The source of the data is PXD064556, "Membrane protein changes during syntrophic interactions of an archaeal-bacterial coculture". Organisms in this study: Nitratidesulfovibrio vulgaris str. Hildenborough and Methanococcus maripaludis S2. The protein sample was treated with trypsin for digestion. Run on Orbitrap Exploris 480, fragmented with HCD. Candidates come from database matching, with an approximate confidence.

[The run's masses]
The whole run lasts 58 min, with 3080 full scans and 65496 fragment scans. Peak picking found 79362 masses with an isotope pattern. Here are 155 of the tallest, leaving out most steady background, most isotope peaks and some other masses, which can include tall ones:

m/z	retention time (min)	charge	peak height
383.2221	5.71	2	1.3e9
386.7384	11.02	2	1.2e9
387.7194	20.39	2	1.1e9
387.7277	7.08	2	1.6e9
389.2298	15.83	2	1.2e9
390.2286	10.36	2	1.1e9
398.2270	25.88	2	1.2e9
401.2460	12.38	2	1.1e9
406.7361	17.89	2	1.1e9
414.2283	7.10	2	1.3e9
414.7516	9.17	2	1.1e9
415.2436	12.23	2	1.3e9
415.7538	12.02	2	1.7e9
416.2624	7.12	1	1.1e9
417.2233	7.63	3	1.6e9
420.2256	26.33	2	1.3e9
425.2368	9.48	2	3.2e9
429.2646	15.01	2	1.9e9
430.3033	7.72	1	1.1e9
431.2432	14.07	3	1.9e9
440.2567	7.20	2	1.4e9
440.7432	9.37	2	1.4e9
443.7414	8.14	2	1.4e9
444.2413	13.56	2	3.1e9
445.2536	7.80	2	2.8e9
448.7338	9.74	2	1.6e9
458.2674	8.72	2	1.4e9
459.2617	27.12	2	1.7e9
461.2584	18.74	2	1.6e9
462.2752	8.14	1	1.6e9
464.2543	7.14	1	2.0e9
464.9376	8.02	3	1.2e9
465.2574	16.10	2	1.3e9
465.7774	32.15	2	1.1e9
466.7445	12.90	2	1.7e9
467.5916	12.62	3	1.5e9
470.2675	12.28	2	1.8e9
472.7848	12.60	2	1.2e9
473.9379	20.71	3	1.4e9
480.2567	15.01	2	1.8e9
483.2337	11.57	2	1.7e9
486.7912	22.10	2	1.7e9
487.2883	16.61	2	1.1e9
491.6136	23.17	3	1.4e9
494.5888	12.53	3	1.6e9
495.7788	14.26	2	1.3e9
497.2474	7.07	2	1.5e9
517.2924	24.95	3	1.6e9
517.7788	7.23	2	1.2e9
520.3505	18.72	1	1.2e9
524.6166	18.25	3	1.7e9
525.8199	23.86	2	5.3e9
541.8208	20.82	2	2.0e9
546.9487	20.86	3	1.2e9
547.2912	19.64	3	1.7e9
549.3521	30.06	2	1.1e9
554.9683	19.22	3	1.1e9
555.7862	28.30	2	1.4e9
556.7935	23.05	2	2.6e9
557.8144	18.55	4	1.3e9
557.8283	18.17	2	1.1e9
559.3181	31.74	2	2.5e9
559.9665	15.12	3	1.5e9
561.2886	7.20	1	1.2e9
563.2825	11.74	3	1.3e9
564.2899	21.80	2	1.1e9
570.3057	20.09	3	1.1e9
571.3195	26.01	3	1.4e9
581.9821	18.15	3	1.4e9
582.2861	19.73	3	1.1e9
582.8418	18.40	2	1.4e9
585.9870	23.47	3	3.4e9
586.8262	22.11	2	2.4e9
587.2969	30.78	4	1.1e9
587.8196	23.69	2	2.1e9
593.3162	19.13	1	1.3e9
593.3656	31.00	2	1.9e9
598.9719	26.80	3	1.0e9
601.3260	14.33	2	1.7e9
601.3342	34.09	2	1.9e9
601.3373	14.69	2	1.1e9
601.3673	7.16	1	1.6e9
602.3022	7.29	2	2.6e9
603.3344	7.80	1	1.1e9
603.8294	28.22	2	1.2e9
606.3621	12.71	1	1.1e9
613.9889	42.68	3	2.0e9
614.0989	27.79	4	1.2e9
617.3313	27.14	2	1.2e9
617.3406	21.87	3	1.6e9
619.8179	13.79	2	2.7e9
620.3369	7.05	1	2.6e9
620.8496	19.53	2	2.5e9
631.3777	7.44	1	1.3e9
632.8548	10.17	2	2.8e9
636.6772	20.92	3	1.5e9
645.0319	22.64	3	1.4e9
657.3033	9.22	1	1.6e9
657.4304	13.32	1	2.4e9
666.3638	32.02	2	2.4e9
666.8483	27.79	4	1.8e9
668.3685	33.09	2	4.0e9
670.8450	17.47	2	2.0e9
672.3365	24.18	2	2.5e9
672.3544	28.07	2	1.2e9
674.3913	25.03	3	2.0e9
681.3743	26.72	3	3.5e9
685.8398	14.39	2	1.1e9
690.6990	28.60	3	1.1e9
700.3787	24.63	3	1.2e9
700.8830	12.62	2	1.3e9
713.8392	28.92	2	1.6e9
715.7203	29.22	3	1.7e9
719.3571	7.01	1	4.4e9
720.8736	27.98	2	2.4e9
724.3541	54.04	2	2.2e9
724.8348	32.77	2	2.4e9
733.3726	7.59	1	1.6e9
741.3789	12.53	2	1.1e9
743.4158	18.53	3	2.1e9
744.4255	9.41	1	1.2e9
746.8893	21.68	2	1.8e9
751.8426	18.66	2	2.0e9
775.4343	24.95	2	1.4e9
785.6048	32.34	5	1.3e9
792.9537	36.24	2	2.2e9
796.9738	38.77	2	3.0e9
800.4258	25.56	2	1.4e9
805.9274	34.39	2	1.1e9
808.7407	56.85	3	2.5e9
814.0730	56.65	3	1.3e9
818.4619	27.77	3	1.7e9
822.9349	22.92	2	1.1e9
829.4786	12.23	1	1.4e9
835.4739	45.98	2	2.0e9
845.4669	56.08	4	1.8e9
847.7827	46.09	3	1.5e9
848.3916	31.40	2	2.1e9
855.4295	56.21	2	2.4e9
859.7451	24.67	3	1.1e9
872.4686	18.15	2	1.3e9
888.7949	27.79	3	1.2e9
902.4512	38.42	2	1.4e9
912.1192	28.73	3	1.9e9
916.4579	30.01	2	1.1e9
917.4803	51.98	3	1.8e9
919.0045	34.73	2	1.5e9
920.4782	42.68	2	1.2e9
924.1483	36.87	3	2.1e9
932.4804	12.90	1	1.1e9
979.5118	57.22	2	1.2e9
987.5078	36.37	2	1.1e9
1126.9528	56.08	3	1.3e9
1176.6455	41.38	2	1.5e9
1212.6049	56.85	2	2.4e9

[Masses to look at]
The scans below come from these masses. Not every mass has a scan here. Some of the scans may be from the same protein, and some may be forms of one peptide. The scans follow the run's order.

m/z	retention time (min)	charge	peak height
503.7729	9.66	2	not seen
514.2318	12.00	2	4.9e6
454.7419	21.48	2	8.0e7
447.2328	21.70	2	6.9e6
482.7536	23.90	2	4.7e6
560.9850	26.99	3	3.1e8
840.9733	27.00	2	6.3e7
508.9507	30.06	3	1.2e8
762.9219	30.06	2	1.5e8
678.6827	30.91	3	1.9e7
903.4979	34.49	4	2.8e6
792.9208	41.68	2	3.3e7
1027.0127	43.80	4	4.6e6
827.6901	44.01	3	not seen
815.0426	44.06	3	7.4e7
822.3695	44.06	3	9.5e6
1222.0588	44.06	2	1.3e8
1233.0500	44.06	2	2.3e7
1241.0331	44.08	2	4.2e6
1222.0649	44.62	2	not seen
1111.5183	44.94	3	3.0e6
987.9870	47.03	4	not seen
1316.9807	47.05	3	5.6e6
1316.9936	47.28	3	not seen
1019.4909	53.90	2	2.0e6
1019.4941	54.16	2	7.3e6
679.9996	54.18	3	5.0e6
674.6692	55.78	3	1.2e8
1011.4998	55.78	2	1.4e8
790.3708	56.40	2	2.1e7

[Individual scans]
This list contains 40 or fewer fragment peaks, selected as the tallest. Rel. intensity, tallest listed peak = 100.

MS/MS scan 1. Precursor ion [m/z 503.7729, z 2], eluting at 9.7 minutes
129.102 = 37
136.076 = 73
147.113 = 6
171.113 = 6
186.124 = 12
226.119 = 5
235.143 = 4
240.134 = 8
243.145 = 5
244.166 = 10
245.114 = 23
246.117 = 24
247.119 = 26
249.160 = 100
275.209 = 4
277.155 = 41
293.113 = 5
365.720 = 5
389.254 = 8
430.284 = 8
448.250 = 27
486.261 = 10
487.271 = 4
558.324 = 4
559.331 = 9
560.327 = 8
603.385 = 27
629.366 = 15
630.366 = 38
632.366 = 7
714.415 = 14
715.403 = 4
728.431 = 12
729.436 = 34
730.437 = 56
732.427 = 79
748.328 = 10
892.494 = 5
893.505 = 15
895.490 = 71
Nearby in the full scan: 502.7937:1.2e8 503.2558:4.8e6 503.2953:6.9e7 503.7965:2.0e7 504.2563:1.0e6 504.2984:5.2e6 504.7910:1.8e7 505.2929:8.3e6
Assignments: no assignments
Best match: not identified

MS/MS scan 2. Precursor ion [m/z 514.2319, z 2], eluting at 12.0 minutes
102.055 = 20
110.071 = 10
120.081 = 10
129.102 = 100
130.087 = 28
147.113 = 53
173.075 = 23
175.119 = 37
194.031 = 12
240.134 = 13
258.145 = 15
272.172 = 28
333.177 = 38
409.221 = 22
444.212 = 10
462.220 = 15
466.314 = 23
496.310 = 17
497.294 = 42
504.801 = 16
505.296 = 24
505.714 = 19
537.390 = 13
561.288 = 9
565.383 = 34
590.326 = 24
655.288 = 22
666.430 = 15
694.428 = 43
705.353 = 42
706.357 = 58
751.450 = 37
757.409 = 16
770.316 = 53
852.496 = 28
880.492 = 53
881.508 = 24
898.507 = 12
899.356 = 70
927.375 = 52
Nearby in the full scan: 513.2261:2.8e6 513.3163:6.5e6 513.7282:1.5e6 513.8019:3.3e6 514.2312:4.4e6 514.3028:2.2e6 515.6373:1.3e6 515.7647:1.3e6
Assignments:
y1 +R 175.119
y3 +FS 409.221
y5 +MD 655.288
y6 +D 770.316
y7 +E 899.356
b2 +KE 258.145
b2-H2O 240.134
parent-NH3(2+) 505.714
immonium E 102.055
immonium F 120.081
Best match: KEDMDFSR (very strong)
Source protein: ABC-type amino acid transport/signal transduction systems periplasmic component-related (MMP1224, Q6LXX2)
Another precursor seems to contribute: RLPVVEGEK [z=2] - y1 147.113, y3 333.177, y4 462.220, b4 466.314, y5 561.288, b5 565.383, b6 694.428, b7 751.450, y7 757.409, b8 880.492

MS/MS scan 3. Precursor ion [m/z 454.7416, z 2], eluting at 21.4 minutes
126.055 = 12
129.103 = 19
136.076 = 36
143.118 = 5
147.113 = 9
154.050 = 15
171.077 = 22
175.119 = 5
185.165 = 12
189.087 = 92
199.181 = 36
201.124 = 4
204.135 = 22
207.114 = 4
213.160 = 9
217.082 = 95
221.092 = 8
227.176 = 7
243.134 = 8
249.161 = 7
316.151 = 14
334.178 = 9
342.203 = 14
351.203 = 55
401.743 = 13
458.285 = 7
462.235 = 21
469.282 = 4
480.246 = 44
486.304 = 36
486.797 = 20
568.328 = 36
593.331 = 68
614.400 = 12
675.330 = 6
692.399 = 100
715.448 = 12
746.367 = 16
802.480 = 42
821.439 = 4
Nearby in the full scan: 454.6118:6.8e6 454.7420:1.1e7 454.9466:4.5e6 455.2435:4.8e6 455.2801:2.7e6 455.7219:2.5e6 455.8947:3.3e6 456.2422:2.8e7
Assignments:
y1 +K 147.113
y2 +G 204.135
y3 +F 351.203
y4 +E 480.246
y5 +I 593.331
y6 +V 692.399
y7 +E 821.439
b2 +SE 217.082
b3 +V 316.151
y1-H2O 129.103
y3-NH3 334.178
y4-H2O 462.235
a2 189.087
int. VI-CO 185.165
int. VI 213.160
int. IE 243.134
int. EVI 342.203
Best match: SEVIEFGK (weak); else SEVLEFGK (weak)
Source protein: Small ribosomal subunit protein eS1 (rps3ae, Q6LZG0)
Another precursor seems to contribute: IIYGISTKPTIR [z=3] - y1 175.119, b2 227.176, y4 486.304, y5 614.400, y6 715.448, y7 802.480

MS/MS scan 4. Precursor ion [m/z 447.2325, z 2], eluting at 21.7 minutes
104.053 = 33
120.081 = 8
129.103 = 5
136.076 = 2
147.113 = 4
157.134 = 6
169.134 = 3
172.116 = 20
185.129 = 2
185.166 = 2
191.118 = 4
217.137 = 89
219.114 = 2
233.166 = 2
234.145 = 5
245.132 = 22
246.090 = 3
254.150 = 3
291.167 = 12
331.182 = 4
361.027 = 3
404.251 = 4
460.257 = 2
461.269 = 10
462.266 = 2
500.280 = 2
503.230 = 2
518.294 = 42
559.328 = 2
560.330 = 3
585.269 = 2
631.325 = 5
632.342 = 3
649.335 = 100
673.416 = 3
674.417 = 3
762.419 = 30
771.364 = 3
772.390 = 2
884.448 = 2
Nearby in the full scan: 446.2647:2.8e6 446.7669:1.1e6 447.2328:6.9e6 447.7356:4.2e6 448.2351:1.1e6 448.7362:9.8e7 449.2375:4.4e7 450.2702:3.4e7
Assignments:
y1 +K 147.113
y2 +S 234.145
y3 +G 291.167
y4 +L 404.251
y5 +G 461.269
y6 +G 518.294
y7 +M 649.335
y8 +L 762.419
b2 +ML 245.132
y1-H2O 129.103
y6-H2O 500.280
y7-H2O 631.325
a2 217.137
int. MGG 246.090
immonium M 104.053
Best match: MLMGGLGSK (very strong)
Source protein: Small ribosomal subunit protein eS1 (rps3ae, Q6LZG0)

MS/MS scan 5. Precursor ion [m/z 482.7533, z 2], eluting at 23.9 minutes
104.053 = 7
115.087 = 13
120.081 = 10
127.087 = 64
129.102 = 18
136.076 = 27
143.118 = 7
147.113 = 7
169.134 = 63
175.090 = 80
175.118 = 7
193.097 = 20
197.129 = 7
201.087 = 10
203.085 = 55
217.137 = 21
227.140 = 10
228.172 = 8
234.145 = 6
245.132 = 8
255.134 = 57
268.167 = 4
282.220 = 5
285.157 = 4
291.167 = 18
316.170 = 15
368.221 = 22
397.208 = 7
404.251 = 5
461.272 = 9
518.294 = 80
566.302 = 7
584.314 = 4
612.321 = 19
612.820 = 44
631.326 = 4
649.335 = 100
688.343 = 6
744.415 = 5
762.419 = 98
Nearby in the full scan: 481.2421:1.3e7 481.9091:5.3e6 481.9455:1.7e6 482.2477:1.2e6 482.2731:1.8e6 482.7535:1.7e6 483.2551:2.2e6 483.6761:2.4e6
Against scan 4, the neutral mass is about 71.04 Da heavier. Shared peaks include scan 4's y1, y2, y3, y4, y5, y6, y7 and y8. Shifted by that mass: that scan's b2 to 316.170 (b3 here).
Assignments:
y1 +K 147.113
y2 +S 234.145
y3 +G 291.167
y4 +L 404.251
y5 +G 461.272
y6 +G 518.294
y7 +M 649.335
y8 +L 762.419
b2 +AM 203.085
b3 +L 316.170
y1-H2O 129.102
y7-H2O 631.326
y8-H2O 744.415
a2 175.090
int. ML-CO 217.137
int. ML 245.132
int. GGLG 285.157
immonium M 104.053
Best match: AMLMGGLGSK (very strong)
Source protein: Small ribosomal subunit protein eS1 (rps3ae, Q6LZG0)

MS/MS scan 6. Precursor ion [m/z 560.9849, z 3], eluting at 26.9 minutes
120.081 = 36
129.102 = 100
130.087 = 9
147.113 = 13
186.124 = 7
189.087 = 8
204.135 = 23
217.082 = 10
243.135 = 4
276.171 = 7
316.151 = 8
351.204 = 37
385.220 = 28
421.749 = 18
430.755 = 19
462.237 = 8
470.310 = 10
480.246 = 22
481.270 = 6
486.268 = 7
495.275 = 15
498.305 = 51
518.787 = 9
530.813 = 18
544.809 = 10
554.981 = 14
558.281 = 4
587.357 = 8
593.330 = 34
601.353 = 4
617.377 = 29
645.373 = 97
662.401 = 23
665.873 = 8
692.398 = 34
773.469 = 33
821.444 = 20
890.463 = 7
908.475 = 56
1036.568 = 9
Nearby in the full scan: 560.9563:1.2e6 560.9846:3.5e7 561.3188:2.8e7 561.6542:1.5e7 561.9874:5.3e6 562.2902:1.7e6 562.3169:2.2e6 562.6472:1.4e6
Assignments:
y1 +K 147.113
y2 +G 204.135
y3 +F 351.204
y4 +E 480.246
y5 +I 593.330
y6 +V 692.398
y7 +E 821.444
y8 +S 908.475
y9 +K 1036.568
y9(2+) 518.787
b3 +RVE 385.220
b4 +I 498.305
b5 +F 645.373
b6 +K 773.469
b7(2+) +S 430.755
b8(2+) +E 495.275
b9(2+) +V 544.809
b10(2+) +I 601.353
b11(2+) +E 665.873
y1-H2O 129.102
y1-NH3 130.087
y2-H2O 186.124
y4-H2O 462.237
y8-H2O 890.463
b2-NH3(2+) 120.081
b7-H2O(2+) 421.749
b8-H2O(2+) 486.268
a4 470.310
a5 617.377
parent-H2O(3+) 554.981
int. SE-CO 189.087
int. SE 217.082
int. EI 243.135
int. FK 276.171
int. SEV 316.151
Best match: RVEIFKSEVIEFGK (weak); else RVEIFKSEVLEFGK (weak)
Source protein: Small ribosomal subunit protein eS1 (rps3ae, Q6LZG0)

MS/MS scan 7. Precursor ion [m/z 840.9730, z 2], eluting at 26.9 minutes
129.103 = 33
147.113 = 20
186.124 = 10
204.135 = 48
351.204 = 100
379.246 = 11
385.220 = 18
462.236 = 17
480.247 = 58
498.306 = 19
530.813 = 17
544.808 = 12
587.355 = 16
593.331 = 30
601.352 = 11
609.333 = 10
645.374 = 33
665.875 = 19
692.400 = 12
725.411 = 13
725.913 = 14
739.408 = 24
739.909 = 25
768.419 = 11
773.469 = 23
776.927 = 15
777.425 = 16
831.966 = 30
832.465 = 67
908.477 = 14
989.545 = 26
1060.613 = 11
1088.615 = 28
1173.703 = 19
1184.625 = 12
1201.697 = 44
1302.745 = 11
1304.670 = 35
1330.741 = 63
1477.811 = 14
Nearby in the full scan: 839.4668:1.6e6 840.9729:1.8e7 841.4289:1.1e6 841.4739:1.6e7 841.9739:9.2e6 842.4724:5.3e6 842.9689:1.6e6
Assignments:
y1 +K 147.113
y2 +G 204.135
y3 +F 351.204
y4 +E 480.247
y5 +I 593.331
y6 +V 692.400
y8 +SE 908.477
b3 +RVE 385.220
b4 +I 498.306
b5 +F 645.374
b6 +K 773.469
b8 +SE 989.545
b9 +V 1088.615
b9(2+) 544.808
b10 +I 1201.697
b10(2+) 601.352
b11 +E 1330.741
b11(2+) 665.875
b12 +F 1477.811
b12(2+) 739.408
y1-H2O 129.103
y2-H2O 186.124
y4-H2O 462.236
a9 1060.613
a10 1173.703
a11 1302.745
parent-H2O(2+) 831.966
parent-NH3(2+) 832.465
b12(2+) isotope 739.909
Best match: RVEIFKSEVIEFGK (weak); else RVEIFKSEVLEFGK (weak)
Source protein: Small ribosomal subunit protein eS1 (rps3ae, Q6LZG0)

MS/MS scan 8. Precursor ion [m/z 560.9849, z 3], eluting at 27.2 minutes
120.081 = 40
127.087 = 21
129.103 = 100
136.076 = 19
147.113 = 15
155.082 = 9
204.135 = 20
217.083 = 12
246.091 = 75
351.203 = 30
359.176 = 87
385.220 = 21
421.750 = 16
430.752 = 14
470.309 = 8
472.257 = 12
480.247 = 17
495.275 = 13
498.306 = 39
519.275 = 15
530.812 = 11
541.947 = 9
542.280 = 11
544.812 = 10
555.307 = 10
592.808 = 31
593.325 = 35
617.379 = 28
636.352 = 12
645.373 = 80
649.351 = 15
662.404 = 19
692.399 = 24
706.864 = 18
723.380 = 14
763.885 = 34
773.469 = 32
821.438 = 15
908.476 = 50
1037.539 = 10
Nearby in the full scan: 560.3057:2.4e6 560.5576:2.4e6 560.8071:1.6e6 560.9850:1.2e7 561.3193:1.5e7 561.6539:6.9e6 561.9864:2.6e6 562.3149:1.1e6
Assignments:
y1 +K 147.113
y2 +G 204.135
y3 +F 351.203
y4 +E 480.247
y5 +I 593.325
y6 +V 692.399
y7 +E 821.438
y8 +S 908.476
b3 +RVE 385.220
b4 +I 498.306
b5 +F 645.373
b6 +K 773.469
b7(2+) +S 430.752
b8(2+) +E 495.275
b9(2+) +V 544.812
y1-H2O 129.103
b2-NH3(2+) 120.081
b7-H2O(2+) 421.750
a4 470.309
a5 617.379
parent-NH3(3+) 555.307
int. SE 217.083
Best match: RVEIFKSEVIEFGK (weak); else RVEIFKSEVLEFGK (weak)
Source protein: Small ribosomal subunit protein eS1 (rps3ae, Q6LZG0)

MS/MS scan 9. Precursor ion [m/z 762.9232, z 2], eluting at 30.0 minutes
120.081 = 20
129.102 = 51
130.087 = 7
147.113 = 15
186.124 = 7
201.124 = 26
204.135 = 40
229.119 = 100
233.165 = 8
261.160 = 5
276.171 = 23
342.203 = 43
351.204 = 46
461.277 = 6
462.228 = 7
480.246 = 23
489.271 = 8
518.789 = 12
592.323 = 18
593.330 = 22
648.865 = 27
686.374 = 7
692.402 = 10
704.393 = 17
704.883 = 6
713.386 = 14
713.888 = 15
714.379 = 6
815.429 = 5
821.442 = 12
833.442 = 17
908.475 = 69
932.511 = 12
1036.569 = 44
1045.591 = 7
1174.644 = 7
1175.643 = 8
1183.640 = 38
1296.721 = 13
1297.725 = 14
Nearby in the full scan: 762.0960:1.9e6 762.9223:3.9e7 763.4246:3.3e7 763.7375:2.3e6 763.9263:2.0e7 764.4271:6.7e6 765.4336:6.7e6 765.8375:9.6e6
Assignments:
y1 +K 147.113
y2 +G 204.135
y3 +F 351.204
y4 +E 480.246
y5 +I 593.330
y6 +V 692.402
y7 +E 821.442
y8 +S 908.475
y9 +K 1036.569
y9(2+) 518.789
y10 +F 1183.640
y10(2+) 592.323
y11 +I 1296.721
y11(2+) 648.865
y12(2+) +E 713.386
b2 +VE 229.119
b3 +I 342.203
b4 +F 489.271
b6 +KS 704.393
b7 +E 833.442
b8 +V 932.511
b9 +I 1045.591
b10 +E 1174.644
y1-H2O 129.102
y1-NH3 130.087
y2-H2O 186.124
b7-H2O 815.429
a2 201.124
a4 461.277
int. IF-CO 233.165
int. IF 261.160
int. FK 276.171
immonium F 120.081
y12(2+) isotope 713.888
b10 isotope 1175.643
y11 isotope 1297.725
Best match: VEIFKSEVIEFGK (weak); else VEIFKSEVLEFGK (weak)
Source protein: Small ribosomal subunit protein eS1 (rps3ae, Q6LZG0)

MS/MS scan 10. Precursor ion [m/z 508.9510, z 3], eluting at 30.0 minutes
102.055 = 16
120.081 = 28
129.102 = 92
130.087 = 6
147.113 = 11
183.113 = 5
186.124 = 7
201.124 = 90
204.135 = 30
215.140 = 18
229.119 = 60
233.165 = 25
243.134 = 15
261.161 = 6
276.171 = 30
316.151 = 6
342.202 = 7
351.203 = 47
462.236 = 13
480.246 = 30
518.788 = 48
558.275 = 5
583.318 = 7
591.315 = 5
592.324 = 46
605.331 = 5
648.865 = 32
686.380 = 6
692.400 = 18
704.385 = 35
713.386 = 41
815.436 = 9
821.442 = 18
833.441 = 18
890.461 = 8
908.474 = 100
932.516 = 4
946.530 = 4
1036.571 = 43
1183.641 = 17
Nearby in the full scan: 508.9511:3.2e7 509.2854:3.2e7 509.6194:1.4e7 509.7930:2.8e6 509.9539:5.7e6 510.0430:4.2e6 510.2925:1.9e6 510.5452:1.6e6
Assignments:
y1 +K 147.113
y2 +G 204.135
y3 +F 351.203
y4 +E 480.246
y6 +VI 692.400
y7 +E 821.442
y8 +S 908.474
y9 +K 1036.571
y9(2+) 518.788
y10 +F 1183.641
y10(2+) 592.324
y11(2+) +I 648.865
y12(2+) +E 713.386
b2 +VE 229.119
b3 +I 342.202
b7 833.441
b8 +V 932.516
y1-H2O 129.102
y1-NH3 130.087
y2-H2O 186.124
y4-H2O 462.236
y8-H2O 890.461
y10-H2O(2+) 583.318
b7-H2O 815.436
a2 201.124
int. EI-CO 215.140
int. IF-CO 233.165
int. EI 243.134
int. IF 261.161
int. FK 276.171
int. SEV 316.151
immonium E 102.055
immonium F 120.081
Best match: VEIFKSEVIEFGK (weak); else VEIFKSEVLEFGK (weak)
Source protein: Small ribosomal subunit protein eS1 (rps3ae, Q6LZG0)

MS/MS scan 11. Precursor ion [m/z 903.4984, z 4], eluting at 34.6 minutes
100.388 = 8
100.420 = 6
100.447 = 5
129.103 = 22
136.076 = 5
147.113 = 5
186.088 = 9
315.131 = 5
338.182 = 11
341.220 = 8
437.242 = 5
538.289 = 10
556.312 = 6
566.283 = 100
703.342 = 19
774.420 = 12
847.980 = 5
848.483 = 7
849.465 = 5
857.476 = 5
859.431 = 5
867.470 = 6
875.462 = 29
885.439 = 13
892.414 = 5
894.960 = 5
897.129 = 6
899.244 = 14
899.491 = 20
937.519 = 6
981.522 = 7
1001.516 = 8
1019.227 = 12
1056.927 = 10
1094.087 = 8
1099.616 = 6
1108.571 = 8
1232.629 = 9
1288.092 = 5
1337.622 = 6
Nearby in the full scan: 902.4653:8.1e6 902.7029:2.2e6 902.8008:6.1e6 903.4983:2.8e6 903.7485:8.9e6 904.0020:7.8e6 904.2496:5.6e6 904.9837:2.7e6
Assignments: no assignments
Best match: none found

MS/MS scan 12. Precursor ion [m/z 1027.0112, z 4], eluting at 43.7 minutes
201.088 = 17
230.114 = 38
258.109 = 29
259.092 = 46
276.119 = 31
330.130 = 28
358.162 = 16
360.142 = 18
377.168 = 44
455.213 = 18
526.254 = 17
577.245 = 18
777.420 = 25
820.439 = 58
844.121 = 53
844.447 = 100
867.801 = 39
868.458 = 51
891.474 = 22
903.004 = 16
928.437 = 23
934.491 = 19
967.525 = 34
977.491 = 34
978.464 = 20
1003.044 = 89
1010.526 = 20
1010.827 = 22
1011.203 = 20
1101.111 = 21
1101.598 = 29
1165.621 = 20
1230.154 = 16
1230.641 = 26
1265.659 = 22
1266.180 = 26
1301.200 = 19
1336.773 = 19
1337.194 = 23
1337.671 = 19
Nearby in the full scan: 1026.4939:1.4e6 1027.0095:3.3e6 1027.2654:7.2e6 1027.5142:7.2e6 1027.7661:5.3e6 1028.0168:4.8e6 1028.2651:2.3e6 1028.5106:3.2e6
Assignments:
y2 +QE 276.119
y3 +T 377.168
y5 +AE 577.245
b16(2+) 903.004
b17(2+) +E 967.525
b18(2+) +A 1003.044
b20(2+) +PV 1101.111
b21(2+) +E 1165.621
b21(3+) 777.420
b22(2+) +E 1230.154
b22(3+) 820.439
b23(2+) +A 1265.659
b23(3+) 844.121
b24(2+) +A 1301.200
b24(3+) 867.801
b25(3+) +A 891.474
b26(3+) +E 934.491
b27(3+) +E 977.491
b28(3+) +V 1010.526
y2-H2O 258.109
y2-NH3 259.092
y3-NH3 360.142
int. AE 201.088
int. TQ 230.114
int. EEA 330.130
int. VEE 358.162
int. PVEE 455.213
int. PVEEA 526.254
Best match: RVEIFKSEVIEFGKAAEAPVEEAAAEEVVEEAAAETQE (strong)
Source protein: Small ribosomal subunit protein eS1 (rps3ae, Q6LZG0)

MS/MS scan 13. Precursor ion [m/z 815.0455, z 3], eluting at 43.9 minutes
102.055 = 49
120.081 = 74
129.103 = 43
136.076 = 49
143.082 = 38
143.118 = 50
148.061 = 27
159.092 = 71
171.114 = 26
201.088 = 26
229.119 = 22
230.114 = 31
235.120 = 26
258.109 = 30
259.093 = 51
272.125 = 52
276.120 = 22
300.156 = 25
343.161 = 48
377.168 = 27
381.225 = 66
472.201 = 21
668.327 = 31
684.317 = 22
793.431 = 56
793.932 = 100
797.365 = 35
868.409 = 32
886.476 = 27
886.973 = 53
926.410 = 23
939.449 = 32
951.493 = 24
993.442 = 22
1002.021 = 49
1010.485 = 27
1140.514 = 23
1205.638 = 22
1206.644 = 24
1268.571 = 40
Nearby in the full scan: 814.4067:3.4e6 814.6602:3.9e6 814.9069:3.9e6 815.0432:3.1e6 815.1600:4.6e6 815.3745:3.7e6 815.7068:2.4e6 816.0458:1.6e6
Assignments:
y1 +E 148.061
y2 +Q 276.120
y3 +T 377.168
b2 +AA 143.082
b3 +E 272.125
b4 +A 343.161
b7 +PVE 668.327
b8 +E 797.365
b9 +A 868.409
b10 +A 939.449
b11 +A 1010.485
b13 +EE 1268.571
y2-H2O 258.109
y2-NH3 259.093
immonium E 102.055
Best match: AAEAPVEEAAAEEVVEEAAAETQE (very strong)
Source protein: Small ribosomal subunit protein eS1 (rps3ae, Q6LZG0)

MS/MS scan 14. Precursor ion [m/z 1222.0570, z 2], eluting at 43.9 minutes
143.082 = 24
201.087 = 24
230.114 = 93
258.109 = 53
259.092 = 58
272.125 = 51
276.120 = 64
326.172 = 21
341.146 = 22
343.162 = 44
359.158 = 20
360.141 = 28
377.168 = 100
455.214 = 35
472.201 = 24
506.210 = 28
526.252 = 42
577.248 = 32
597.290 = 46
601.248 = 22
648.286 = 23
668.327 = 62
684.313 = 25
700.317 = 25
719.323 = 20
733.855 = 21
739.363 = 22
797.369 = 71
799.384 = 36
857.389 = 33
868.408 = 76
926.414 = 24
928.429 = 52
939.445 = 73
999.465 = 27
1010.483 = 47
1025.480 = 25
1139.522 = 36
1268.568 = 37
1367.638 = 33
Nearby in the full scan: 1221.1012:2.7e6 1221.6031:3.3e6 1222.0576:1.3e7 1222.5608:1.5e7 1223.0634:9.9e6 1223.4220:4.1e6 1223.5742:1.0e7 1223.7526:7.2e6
Same neutral mass as scan 13, in a different charge state and at about the same time. Recurring here: that scan's b7, b8, b9, b10, b11, b13, y2 and y3.
Assignments:
y2 +QE 276.120
y3 +T 377.168
y4 +E 506.210
y5 +A 577.248
y6 +A 648.286
y7 +A 719.323
b2 +AA 143.082
b3 +E 272.125
b4 +A 343.162
b7 +PVE 668.327
b8 +E 797.369
b9 +A 868.408
b10 +A 939.445
b11 +A 1010.483
b12 +E 1139.522
b13 +E 1268.568
b14 +V 1367.638
y2-H2O 258.109
y2-NH3 259.092
y3-H2O 359.158
y3-NH3 360.141
int. AE 201.087
int. TQ 230.114
int. PVE 326.172
int. PVEE 455.214
int. PVEEA 526.252
int. PVEEAA 597.290
Best match: AAEAPVEEAAAEEVVEEAAAETQE (very strong)
Source protein: Small ribosomal subunit protein eS1 (rps3ae, Q6LZG0)

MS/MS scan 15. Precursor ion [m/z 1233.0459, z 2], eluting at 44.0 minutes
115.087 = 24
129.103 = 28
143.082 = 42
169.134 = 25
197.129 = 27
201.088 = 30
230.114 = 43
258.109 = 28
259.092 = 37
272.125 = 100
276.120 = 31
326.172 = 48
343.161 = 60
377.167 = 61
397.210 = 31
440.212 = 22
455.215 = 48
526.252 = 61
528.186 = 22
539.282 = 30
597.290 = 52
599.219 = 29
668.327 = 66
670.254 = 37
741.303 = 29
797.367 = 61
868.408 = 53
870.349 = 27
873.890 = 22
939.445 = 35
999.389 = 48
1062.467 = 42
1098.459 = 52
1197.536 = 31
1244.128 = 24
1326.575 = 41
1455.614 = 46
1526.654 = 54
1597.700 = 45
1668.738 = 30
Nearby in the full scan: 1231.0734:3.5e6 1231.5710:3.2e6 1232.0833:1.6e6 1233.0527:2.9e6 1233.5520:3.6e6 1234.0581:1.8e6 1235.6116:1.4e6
Assignments: no assignments
Best match: no reliable match

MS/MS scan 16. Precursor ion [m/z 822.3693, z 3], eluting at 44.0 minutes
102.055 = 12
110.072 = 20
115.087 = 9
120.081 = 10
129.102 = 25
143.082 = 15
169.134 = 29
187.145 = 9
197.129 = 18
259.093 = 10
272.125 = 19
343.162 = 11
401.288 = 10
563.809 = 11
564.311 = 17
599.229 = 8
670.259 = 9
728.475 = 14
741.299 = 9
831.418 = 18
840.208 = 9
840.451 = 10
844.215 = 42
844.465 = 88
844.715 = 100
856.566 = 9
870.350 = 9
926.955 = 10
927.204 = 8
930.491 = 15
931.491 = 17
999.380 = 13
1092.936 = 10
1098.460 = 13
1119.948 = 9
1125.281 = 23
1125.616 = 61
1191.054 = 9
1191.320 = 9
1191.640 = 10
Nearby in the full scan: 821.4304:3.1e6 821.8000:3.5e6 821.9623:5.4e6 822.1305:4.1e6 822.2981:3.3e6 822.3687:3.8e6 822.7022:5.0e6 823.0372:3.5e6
Assignments:
y5 599.229
y6 +A 670.259
y7 +A 741.299
y8 +E 870.350
y9 +E 999.380
y10 +V 1098.460
b2 +AA 143.082
b3 +E 272.125
b4 +A 343.162
y2-NH3 259.093
a2 115.087
immonium E 102.055
Best match: AAEAPVEEAAAEEVVEEAAAETQE with a sodium ion in place of a proton (+21.982 Da); the site is not settled (weak)
Source protein: Small ribosomal subunit protein eS1 (rps3ae, Q6LZG0), if the peptide is right

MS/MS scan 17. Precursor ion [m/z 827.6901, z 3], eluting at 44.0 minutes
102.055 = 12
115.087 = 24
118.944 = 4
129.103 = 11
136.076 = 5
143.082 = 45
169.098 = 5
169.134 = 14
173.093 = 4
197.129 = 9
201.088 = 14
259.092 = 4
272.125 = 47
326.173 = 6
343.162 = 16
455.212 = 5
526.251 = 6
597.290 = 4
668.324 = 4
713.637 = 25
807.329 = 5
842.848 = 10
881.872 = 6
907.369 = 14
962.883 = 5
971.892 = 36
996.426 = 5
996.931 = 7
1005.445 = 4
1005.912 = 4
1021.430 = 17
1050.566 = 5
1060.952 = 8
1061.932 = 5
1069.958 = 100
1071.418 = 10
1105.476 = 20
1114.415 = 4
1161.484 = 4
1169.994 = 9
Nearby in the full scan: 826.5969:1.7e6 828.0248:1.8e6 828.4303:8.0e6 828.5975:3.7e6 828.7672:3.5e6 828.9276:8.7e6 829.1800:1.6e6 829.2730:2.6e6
Assignments:
y10 1114.415
b2 +AA 143.082
b3 +E 272.125
b4 +A 343.162
b7 +PVE 668.324
y2-NH3 259.092
a2 115.087
int. PVE 326.173
int. PVEE 455.212
int. PVEEA 526.251
int. PVEEAA 597.290
immonium E 102.055
Best match: AAEAPVEEAAAEEVVEEAAAETQE plus a calcium ion in place of two protons (+37.947 Da), site not determined (weak)
Source protein: Small ribosomal subunit protein eS1 (rps3ae, Q6LZG0), if the peptide is right

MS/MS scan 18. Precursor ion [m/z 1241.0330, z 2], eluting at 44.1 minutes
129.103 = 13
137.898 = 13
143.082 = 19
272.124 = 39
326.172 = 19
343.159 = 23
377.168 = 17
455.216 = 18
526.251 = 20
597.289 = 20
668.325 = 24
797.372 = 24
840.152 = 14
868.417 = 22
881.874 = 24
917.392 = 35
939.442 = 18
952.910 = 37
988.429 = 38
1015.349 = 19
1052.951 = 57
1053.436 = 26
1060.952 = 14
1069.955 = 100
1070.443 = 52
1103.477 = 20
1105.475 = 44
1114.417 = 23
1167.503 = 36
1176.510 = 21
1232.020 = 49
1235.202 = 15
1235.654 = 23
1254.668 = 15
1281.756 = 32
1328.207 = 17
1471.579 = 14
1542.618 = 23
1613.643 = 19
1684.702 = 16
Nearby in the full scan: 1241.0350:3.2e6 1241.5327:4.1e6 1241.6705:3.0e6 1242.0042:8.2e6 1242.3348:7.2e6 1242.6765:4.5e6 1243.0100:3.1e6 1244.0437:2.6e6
Assignments: no assignments
Best match: unassigned

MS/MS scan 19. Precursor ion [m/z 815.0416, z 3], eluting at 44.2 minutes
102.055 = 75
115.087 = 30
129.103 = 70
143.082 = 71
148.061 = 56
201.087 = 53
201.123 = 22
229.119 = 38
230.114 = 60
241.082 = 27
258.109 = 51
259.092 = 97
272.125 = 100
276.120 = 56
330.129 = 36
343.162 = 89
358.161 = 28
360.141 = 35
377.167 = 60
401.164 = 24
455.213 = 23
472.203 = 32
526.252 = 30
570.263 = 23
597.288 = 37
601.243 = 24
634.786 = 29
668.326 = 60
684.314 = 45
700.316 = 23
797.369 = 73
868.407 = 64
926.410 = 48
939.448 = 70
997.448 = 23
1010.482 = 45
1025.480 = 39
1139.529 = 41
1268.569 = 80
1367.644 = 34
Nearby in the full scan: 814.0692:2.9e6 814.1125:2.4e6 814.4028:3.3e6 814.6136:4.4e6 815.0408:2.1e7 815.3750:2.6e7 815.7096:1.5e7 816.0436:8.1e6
Same neutral mass as scan 14, at another charge and at about the same time. The peaks in common include that scan's b9, b10, b11, b12, b13, b14, y2 and y3.
Assignments:
y1 +E 148.061
y2 +Q 276.120
y3 +T 377.167
b2 +AA 143.082
b3 +E 272.125
b4 +A 343.162
b7 +PVE 668.326
b8 +E 797.369
b9 +A 868.407
b10 +A 939.448
b11 +A 1010.482
b12 +E 1139.529
b13 +E 1268.569
b14 +V 1367.644
y2-H2O 258.109
y2-NH3 259.092
y3-NH3 360.141
a2 115.087
int. AE 201.087
int. VE-CO 201.123
int. VE 229.119
int. TQ 230.114
int. EEA 330.129
int. VEE 358.161
int. PVEE 455.213
int. PVEEA 526.252
int. PVEEAA 597.288
immonium E 102.055
Best match: AAEAPVEEAAAEEVVEEAAAETQE (very strong)
Source protein: Small ribosomal subunit protein eS1 (rps3ae, Q6LZG0)

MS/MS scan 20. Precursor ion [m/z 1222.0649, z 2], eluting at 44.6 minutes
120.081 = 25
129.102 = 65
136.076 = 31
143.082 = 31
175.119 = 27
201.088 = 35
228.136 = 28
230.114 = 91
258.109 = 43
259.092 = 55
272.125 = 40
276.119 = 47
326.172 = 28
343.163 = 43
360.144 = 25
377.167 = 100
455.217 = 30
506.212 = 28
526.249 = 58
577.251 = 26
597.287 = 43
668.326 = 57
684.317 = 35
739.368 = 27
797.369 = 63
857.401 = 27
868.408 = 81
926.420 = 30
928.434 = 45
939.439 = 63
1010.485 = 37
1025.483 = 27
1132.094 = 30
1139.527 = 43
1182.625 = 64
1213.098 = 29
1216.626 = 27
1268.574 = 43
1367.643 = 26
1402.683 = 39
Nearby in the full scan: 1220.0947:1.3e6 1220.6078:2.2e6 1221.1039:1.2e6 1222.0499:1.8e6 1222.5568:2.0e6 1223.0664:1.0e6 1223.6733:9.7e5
Same neutral mass as scan 13, at another charge. Recurring here: that scan's b7, b8, b9, b10, b11, b13, y2 and y3.
Assignments:
y2 +QE 276.119
y3 +T 377.167
y4 +E 506.212
y5 +A 577.251
b2 +AA 143.082
b3 +E 272.125
b4 +A 343.163
b7 +PVE 668.326
b8 +E 797.369
b9 +A 868.408
b10 +A 939.439
b11 +A 1010.485
b12 +E 1139.527
b13 +E 1268.574
b14 +V 1367.643
y2-H2O 258.109
y2-NH3 259.092
y3-NH3 360.144
int. AE 201.088
int. TQ 230.114
int. PVE 326.172
int. PVEE 455.217
int. PVEEA 526.249
int. PVEEAA 597.287
Best match: AAEAPVEEAAAEEVVEEAAAETQE (very strong)
Source protein: Small ribosomal subunit protein eS1 (rps3ae, Q6LZG0)

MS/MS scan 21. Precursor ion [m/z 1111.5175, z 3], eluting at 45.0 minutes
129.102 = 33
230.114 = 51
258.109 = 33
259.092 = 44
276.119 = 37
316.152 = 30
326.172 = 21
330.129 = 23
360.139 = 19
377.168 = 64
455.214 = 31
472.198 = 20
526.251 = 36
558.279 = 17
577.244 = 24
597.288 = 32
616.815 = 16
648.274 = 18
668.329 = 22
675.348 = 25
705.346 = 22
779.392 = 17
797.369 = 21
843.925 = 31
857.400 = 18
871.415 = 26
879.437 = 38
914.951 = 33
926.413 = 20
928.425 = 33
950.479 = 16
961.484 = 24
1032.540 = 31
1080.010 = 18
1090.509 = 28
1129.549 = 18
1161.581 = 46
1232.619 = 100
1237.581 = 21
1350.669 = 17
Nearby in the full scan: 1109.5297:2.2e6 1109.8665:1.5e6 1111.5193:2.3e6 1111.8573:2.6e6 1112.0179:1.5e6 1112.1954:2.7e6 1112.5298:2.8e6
Compared with scan 12, this peptide measures about 772.49 Da lighter. Recurring here: that scan's y2, y3 and y5. Shifted by that mass, divided by the ion's charge: scan 12's b18(2+) to 616.815 (b12(2+) here), b21(2+) to 779.392 (b15(2+) here), b22(2+) to 843.925 (b16(2+) here), b24(2+) to 914.951 (b18(2+) here).
Assignments:
y2 +QE 276.119
y3 +T 377.168
y5 +AE 577.244
b3 +SEV 316.152
b5 +IE 558.279
b6 +F 705.346
b10 1032.540
b11 +E 1161.581
b12 +A 1232.619
b12(2+) 616.815
b15(2+) +PVE 779.392
b16(2+) +E 843.925
b17(2+) +A 879.437
b18(2+) +A 914.951
b19(2+) +A 950.479
y2-H2O 258.109
y2-NH3 259.092
y3-NH3 360.139
int. TQ 230.114
int. PVE 326.172
int. EEA 330.129
int. PVEE 455.214
int. PVEEA 526.251
int. PVEEAA 597.288
Best match: SEVIEFGKAAEAPVEEAAAEEVVEEAAAETQE (strong)
Source protein: Small ribosomal subunit protein eS1 (rps3ae, Q6LZG0)

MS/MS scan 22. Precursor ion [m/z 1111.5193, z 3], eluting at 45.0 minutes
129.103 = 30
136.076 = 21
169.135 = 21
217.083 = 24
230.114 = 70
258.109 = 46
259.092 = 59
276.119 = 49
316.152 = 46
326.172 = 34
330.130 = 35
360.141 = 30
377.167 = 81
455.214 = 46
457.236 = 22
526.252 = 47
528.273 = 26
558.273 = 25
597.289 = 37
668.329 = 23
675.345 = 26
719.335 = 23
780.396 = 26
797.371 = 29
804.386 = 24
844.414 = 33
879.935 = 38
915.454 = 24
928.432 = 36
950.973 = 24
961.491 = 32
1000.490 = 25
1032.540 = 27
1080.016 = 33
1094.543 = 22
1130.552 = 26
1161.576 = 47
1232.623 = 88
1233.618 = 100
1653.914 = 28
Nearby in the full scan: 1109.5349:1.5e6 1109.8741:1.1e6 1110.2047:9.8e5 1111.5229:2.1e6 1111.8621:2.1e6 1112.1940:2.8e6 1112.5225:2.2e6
Same precursor as scan 21 and at about the same time. Recurring here: that scan's b3, b5, b10, b11, b12, y2 and y3.
Assignments:
y2 +QE 276.119
y3 +T 377.167
y7 719.335
b2 +SE 217.083
b3 +V 316.152
b5 +IE 558.273
b9 961.491
b10 +A 1032.540
b11 +E 1161.576
b12 +A 1232.623
y2-H2O 258.109
y2-NH3 259.092
y3-NH3 360.141
int. PVE 326.172
int. EEA 330.130
int. PVEE 455.214
int. PVEEA 526.252
int. PVEEAA 597.289
b12 isotope 1233.618
Best match: SEVIEFGKAAEAPVEEAAAEEVVEEAAAETQE (strong)
Source protein: Small ribosomal subunit protein eS1 (rps3ae, Q6LZG0)

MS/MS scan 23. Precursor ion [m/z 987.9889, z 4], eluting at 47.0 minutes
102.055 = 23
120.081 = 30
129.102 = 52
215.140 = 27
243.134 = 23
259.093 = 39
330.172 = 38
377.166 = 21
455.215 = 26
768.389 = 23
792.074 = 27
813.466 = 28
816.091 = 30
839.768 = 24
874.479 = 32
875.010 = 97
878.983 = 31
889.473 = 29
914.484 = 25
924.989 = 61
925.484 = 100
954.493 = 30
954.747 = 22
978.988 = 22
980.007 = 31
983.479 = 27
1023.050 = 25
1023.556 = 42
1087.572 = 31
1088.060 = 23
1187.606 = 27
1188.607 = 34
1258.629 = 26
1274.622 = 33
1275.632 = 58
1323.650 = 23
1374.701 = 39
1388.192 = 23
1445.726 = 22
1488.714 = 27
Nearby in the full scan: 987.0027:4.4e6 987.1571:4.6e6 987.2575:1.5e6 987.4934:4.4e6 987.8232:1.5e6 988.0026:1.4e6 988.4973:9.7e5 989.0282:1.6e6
Compared with scan 12, the neutral mass is about 156.09 Da lighter. Recurring here: scan 12's y3. Moved by the same mass, divided by the ion's charge: that scan's b17(2+) to 889.473 (b16(2+) here), b18(2+) to 924.989 (b17(2+) here), b20(2+) to 1023.050 (b19(2+) here), b21(2+) to 1087.572 (b20(2+) here), b23(2+) to 1187.606 (b22(2+) here).
Assignments:
y3 +TQE 377.166
b16(2+) 889.473
b17(2+) +A 924.989
b19(2+) +PV 1023.050
b20(2+) +E 1087.572
b21(3+) +E 768.389
b22(2+) +A 1187.606
b22(3+) 792.074
b24(2+) +AA 1258.629
y2-NH3 259.093
b8-H2O 914.484
parent-H2O(4+) 983.479
int. PVEE 455.215
immonium E 102.055
immonium F 120.081
b17(2+) isotope 925.484
b19(2+) isotope 1023.556
Best match: VEIFKSEVIEFGKAAEAPVEEAAAEEVVEEAAAETQE (weak)
Source protein: Small ribosomal subunit protein eS1 (rps3ae, Q6LZG0), if the peptide is right

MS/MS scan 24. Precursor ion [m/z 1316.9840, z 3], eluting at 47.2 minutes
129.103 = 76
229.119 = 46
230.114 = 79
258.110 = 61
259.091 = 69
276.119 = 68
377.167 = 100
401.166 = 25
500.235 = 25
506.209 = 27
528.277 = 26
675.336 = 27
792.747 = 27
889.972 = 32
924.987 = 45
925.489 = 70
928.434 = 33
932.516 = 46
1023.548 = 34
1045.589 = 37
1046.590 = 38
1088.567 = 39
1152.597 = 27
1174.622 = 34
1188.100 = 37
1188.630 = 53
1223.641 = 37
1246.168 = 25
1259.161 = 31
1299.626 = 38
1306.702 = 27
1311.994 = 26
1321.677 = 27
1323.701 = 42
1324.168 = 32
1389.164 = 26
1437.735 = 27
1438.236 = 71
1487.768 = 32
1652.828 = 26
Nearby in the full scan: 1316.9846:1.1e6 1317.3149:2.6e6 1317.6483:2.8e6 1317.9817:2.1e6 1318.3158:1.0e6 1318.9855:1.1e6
Compared with scan 12, this peptide measures about 156.09 Da lighter. The peaks in common include that scan's y2 and y3. Shifted by that mass, divided by the ion's charge: scan 12's b18(2+) to 924.987 (b17(2+) here).
Assignments:
y2 +QE 276.119
y3 +T 377.167
y4 +E 506.209
b2 +VE 229.119
b8 932.516
b9 +I 1045.589
b10 +E 1174.622
b17(2+) 924.987
y2-H2O 258.110
y2-NH3 259.091
int. EEAA 401.166
b17(2+) isotope 925.489
b9 isotope 1046.590
Best match: VEIFKSEVIEFGKAAEAPVEEAAAEEVVEEAAAETQE (weak)
Source protein: Small ribosomal subunit protein eS1 (rps3ae, Q6LZG0), if the peptide is right

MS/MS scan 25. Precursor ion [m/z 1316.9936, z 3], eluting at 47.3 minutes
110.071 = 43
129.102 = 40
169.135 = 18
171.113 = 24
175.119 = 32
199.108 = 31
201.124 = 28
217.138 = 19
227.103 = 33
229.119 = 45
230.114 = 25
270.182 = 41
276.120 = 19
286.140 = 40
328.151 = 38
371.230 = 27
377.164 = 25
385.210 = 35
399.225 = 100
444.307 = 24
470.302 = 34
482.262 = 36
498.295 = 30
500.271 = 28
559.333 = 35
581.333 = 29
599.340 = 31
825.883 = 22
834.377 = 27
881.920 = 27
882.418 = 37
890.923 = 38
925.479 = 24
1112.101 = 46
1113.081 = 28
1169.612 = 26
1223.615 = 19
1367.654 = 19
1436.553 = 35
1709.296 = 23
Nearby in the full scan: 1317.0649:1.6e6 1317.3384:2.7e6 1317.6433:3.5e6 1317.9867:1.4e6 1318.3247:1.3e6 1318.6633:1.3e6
Assignments:
y2 +QE 276.120
y3 +T 377.164
b2 +VE 229.119
a2 201.124
Best match: VEIFKSEVIEFGKAAEAPVEEAAAEEVVEEAAAETQE (weak)
Source protein: Small ribosomal subunit protein eS1 (rps3ae, Q6LZG0), if the peptide is right

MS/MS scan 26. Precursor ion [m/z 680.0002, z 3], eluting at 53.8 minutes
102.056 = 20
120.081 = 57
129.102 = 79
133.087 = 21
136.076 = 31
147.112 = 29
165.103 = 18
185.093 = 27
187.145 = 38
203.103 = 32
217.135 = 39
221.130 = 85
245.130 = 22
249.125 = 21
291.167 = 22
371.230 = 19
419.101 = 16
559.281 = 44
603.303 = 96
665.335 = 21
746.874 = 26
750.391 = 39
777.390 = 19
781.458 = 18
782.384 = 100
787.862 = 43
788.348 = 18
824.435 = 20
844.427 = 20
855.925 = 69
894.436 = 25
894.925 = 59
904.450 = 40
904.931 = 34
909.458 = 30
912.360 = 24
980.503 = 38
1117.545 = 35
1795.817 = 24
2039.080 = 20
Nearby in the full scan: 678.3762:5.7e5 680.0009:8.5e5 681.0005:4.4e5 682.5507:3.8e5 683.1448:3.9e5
Assignments:
y1 +K 147.112
y3 +GS 291.167
y7 665.335
y9 +ML 909.458
y10 +A 980.503
y11 +H 1117.545
y11(2+) 559.281
y14(2+) +EFV 746.874
y15(2+) +A 782.384
y16(2+) +F 855.925
y17(2+) +P 904.450
y17(3+) 603.303
y1-H2O 129.102
y15-CH4SO(2+) 750.391
a1 102.056
a2 203.103
immonium F 120.081
Best match: ETPFAEFVHAMLM[Oxidation]GGLGSK (very strong)
Source protein: Small ribosomal subunit protein eS1 (rps3ae, Q6LZG0)

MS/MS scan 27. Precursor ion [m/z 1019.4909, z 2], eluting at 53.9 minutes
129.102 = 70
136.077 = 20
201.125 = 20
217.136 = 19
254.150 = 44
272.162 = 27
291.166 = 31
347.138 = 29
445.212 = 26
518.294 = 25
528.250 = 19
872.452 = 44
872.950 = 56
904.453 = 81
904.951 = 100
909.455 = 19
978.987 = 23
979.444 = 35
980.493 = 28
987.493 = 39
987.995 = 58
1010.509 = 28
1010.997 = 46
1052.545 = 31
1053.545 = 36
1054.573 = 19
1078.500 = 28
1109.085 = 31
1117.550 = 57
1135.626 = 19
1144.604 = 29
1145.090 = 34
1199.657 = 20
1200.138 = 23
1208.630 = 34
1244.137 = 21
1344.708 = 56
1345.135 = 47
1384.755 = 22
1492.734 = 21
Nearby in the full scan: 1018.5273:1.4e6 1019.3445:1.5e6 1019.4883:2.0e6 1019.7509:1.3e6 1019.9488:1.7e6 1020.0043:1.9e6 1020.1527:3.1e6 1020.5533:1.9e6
Assignments:
y3 +GSK 291.166
y6 +GGL 518.294
y9 +M[Oxidation]LM 909.455
y10 +A 980.493
y11 +H 1117.550
y14 +EFV 1492.734
y17(2+) +PFA 904.453
y1-H2O 129.102
y17-CH4SO(2+) 872.452
b5-H2O 528.250
parent-CH4SO(2+) 987.493
int. PFAE 445.212
y17-CH4SO(2+) isotope 872.950
y17(2+) isotope 904.951
parent-CH4SO(2+) isotope 987.995
Best match: ETPFAEFVHAM[Oxidation]LMGGLGSK (weak); else ETPFAEFVHAMLM[Oxidation]GGLGSK (weak)
Source protein: Small ribosomal subunit protein eS1 (rps3ae, Q6LZG0)

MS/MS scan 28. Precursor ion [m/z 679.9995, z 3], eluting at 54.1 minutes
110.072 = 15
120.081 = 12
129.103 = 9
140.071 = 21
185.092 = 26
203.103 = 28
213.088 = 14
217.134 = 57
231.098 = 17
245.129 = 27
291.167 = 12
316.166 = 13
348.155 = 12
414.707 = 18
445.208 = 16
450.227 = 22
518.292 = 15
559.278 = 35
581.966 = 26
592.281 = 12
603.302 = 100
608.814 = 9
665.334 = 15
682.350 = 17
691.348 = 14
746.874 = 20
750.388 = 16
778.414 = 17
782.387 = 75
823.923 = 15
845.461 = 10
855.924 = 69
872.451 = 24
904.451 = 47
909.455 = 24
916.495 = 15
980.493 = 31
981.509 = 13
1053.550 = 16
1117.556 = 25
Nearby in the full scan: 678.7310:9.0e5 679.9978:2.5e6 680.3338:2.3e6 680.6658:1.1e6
The same precursor as scan 26 and at about the same time. The peaks in common include scan 26's y10, y11, y11(2+), y14(2+), y15(2+), y16(2+), y17(2+) and y17(3+).
Assignments:
y3 +GSK 291.167
y6 +GGL 518.292
y7 +M[Oxidation] 665.334
y8 +L 778.414
y9 +M 909.455
y10 +A 980.493
y11 +H 1117.556
y11(2+) 559.278
y12(2+) +V 608.814
y13(2+) +F 682.350
y14(2+) +E 746.874
y15(2+) +A 782.387
y16(2+) +F 855.924
y17(2+) +P 904.451
y17(3+) 603.302
b2 +ET 231.098
y1-H2O 129.103
y9-CH4SO 845.461
y10-CH4SO 916.495
y11-CH4SO 1053.550
y15-CH4SO(2+) 750.388
y16-CH4SO(2+) 823.923
y17-CH4SO(2+) 872.451
b2-H2O 213.088
a2 203.103
int. PF-CO 217.134
int. PF 245.129
int. PFA 316.166
int. FAE 348.155
int. PFAE 445.208
int. PFAEF 592.281
int. PFAEFV 691.348
immonium H 110.072
immonium F 120.081
Best match: ETPFAEFVHAMLM[Oxidation]GGLGSK (very strong)
Source protein: Small ribosomal subunit protein eS1 (rps3ae, Q6LZG0)

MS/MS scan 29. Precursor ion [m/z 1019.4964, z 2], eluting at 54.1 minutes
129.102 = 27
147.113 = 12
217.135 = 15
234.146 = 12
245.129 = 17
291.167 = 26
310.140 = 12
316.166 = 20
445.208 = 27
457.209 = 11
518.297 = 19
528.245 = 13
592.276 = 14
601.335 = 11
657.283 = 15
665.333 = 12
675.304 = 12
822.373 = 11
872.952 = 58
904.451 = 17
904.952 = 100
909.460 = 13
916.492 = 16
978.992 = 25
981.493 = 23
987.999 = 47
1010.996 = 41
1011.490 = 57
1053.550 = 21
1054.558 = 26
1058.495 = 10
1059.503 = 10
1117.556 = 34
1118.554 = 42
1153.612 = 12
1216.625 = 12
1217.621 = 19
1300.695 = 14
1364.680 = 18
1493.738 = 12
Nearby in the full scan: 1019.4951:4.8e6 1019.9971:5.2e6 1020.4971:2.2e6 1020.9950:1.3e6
Same neutral mass as scan 26, at another charge and at about the same time. Shared peaks include that scan's y1, y3, y7, y9, y11 and y17(2+).
Assignments:
y1 +K 147.113
y2 +S 234.146
y3 +G 291.167
y6 +GGL 518.297
y7 +M[Oxidation] 665.333
y9 +ML 909.460
y11 +HA 1117.556
y12 +V 1216.625
y17(2+) 904.451
b6 675.304
b7 +F 822.373
b9 +VH 1058.495
y1-H2O 129.102
y7-CH4SO 601.335
y10-CH4SO 916.492
y11-CH4SO 1053.550
b3-H2O 310.140
b4-H2O 457.209
b5-H2O 528.245
int. PFA 316.166
int. PFAE 445.208
int. PFAEF 592.276
y11-CH4SO isotope 1054.558
b9 isotope 1059.503
y11 isotope 1118.554
Best match: ETPFAEFVHAMLM[Oxidation]GGLGSK (strong)
Source protein: Small ribosomal subunit protein eS1 (rps3ae, Q6LZG0)

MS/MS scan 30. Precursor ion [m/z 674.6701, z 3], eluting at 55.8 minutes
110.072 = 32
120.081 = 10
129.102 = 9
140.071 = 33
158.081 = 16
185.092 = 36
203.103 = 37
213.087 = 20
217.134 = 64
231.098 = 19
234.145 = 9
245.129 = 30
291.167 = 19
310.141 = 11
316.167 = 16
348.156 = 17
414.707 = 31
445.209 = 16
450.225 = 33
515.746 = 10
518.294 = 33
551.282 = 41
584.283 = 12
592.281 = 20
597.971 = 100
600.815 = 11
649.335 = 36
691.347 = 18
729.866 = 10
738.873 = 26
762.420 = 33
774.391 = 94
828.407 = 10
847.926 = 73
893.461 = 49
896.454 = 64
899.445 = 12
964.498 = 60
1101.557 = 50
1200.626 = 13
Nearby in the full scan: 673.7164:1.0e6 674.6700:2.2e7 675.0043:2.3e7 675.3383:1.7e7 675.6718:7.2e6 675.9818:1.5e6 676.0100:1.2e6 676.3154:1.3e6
Relative to scan 28, this peptide measures about 15.99 Da lighter. The peaks in common include that scan's b2, y3 and y6. Moved by the same mass: scan 28's y7 to 649.335, y8 to 762.420, y9 to 893.461, y10 to 964.498, y11 to 1101.557.
Assignments:
y2 +SK 234.145
y3 +G 291.167
y6 +GGL 518.294
y7 +M 649.335
y8 +L 762.420
y9 +M 893.461
y10 +A 964.498
y11 +H 1101.557
y11(2+) 551.282
y12 +V 1200.626
y12(2+) 600.815
y14(2+) +EF 738.873
y15(2+) +A 774.391
y16(2+) +F 847.926
y17(2+) +P 896.454
y17(3+) 597.971
b2 +ET 231.098
y1-H2O 129.102
y7-H2O(2+) 316.167
y14-H2O(2+) 729.866
b2-H2O 213.087
b3-H2O 310.141
a2 203.103
int. PF-CO 217.134
int. PF 245.129
int. FAE 348.156
int. PFAE 445.209
int. PFAEF 592.281
int. PFAEFV 691.347
immonium H 110.072
immonium F 120.081
Best match: ETPFAEFVHAMLMGGLGSK (very strong)
Source protein: Small ribosomal subunit protein eS1 (rps3ae, Q6LZG0)

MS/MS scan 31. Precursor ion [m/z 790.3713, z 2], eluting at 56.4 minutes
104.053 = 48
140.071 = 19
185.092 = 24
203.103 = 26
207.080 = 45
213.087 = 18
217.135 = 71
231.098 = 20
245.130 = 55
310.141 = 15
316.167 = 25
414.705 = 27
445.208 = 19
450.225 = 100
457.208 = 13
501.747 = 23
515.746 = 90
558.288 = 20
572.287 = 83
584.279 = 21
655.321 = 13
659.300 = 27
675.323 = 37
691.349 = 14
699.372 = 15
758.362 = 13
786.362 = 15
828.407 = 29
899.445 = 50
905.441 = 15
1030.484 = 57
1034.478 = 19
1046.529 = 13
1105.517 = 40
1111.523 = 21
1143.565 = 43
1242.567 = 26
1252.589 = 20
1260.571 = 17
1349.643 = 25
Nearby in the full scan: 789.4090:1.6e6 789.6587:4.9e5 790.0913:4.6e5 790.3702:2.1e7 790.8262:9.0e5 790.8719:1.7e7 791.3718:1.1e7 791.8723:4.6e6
Compared with scan 30, this peptide measures about 442.26 Da lighter. The peaks in common include scan 30's b2. Shifted by that mass, divided by the ion's charge: that scan's y7 to 207.080 (y2 here), y11 to 659.300 (y6 here), y12 to 758.362 (y7 here), y17(2+) to 675.323 (y12(2+) here).
Assignments:
y2 +MG 207.080
y6 659.300
y7 +V 758.362
y8 +F 905.441
y9 +E 1034.478
y10 +A 1105.517
y11 +F 1252.589
y12 +P 1349.643
y12(2+) 675.323
b2 +ET 231.098
b11 1260.571
b2-H2O 213.087
b3-H2O 310.141
b4-H2O 457.208
b10-H2O 1111.523
b11-H2O 1242.567
a2 203.103
int. PFA 316.167
int. PFAE 445.208
int. PFAEFV 691.349
immonium M 104.053
Best match: ETPFAEFVHAMLMG (very strong)
Source protein: Small ribosomal subunit protein eS1 (rps3ae, Q6LZG0)

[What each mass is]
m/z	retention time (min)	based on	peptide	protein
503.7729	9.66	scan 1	unknown	-
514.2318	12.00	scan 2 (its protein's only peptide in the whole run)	KEDMDFSR	ABC-type amino acid transport/signal transduction systems periplasmic component-related (Q6LXX2) (rests on one peptide)
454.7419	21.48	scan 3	SEVIEFGK (I or L uncertain)	rps3ae
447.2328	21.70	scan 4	MLMGGLGSK	rps3ae
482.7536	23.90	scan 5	AMLMGGLGSK	rps3ae
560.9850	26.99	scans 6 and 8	RVEIFKSEVIEFGK (I or L uncertain)	rps3ae
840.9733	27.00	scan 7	RVEIFKSEVIEFGK (I or L uncertain)	rps3ae
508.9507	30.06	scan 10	VEIFKSEVIEFGK (I or L uncertain)	rps3ae
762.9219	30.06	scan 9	VEIFKSEVIEFGK (I or L uncertain)	rps3ae
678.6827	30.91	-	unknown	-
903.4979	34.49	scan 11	unknown	-
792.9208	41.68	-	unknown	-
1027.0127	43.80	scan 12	RVEIFKSEVIEFGKAAEAPVEEAAAEEVVEEAAAETQE	rps3ae
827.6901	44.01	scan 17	AAEAPVEEAAAEEVVEEAAAETQE plus a calcium ion in place of two protons (+37.947 Da), site not determined (only a guess)	rps3ae, if the peptide is right
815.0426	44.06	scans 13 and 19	AAEAPVEEAAAEEVVEEAAAETQE	rps3ae
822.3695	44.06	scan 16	AAEAPVEEAAAEEVVEEAAAETQE + a sodium ion in place of a proton (+21.982 Da) (site open) (only a guess)	rps3ae, if the peptide is right
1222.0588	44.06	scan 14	AAEAPVEEAAAEEVVEEAAAETQE	rps3ae
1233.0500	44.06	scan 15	unknown	-
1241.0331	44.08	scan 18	unknown	-
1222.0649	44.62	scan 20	AAEAPVEEAAAEEVVEEAAAETQE	rps3ae
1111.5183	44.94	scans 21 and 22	SEVIEFGKAAEAPVEEAAAEEVVEEAAAETQE	rps3ae
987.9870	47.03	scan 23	VEIFKSEVIEFGKAAEAPVEEAAAEEVVEEAAAETQE (uncertain)	rps3ae, if the peptide is right
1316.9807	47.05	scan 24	VEIFKSEVIEFGKAAEAPVEEAAAEEVVEEAAAETQE (uncertain)	rps3ae, if the peptide is right
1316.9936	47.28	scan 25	VEIFKSEVIEFGKAAEAPVEEAAAEEVVEEAAAETQE (uncertain)	rps3ae, if the peptide is right
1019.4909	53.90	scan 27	ETPFAEFVHAM[Oxidation]LMGGLGSK (site uncertain)	rps3ae
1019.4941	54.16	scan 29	ETPFAEFVHAMLM[Oxidation]GGLGSK	rps3ae
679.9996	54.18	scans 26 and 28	ETPFAEFVHAMLM[Oxidation]GGLGSK	rps3ae
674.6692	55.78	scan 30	ETPFAEFVHAMLMGGLGSK	rps3ae
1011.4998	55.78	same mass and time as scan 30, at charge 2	ETPFAEFVHAMLMGGLGSK	rps3ae
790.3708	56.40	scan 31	ETPFAEFVHAMLMG	rps3ae

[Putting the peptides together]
- Scans 3, 4, 5, 6, 7, 8, 9, 10, 12, 13, 14, 19, 20, 21, 22, 26, 27, 28, 29, 30 and 31: 10 peptides of Small ribosomal subunit protein eS1 (rps3ae, Q6LZG0). These scans cover residues 157-175 and 188-225 of its 225 residues. Scans 16, 17, 23, 24 and 25 may belong here too.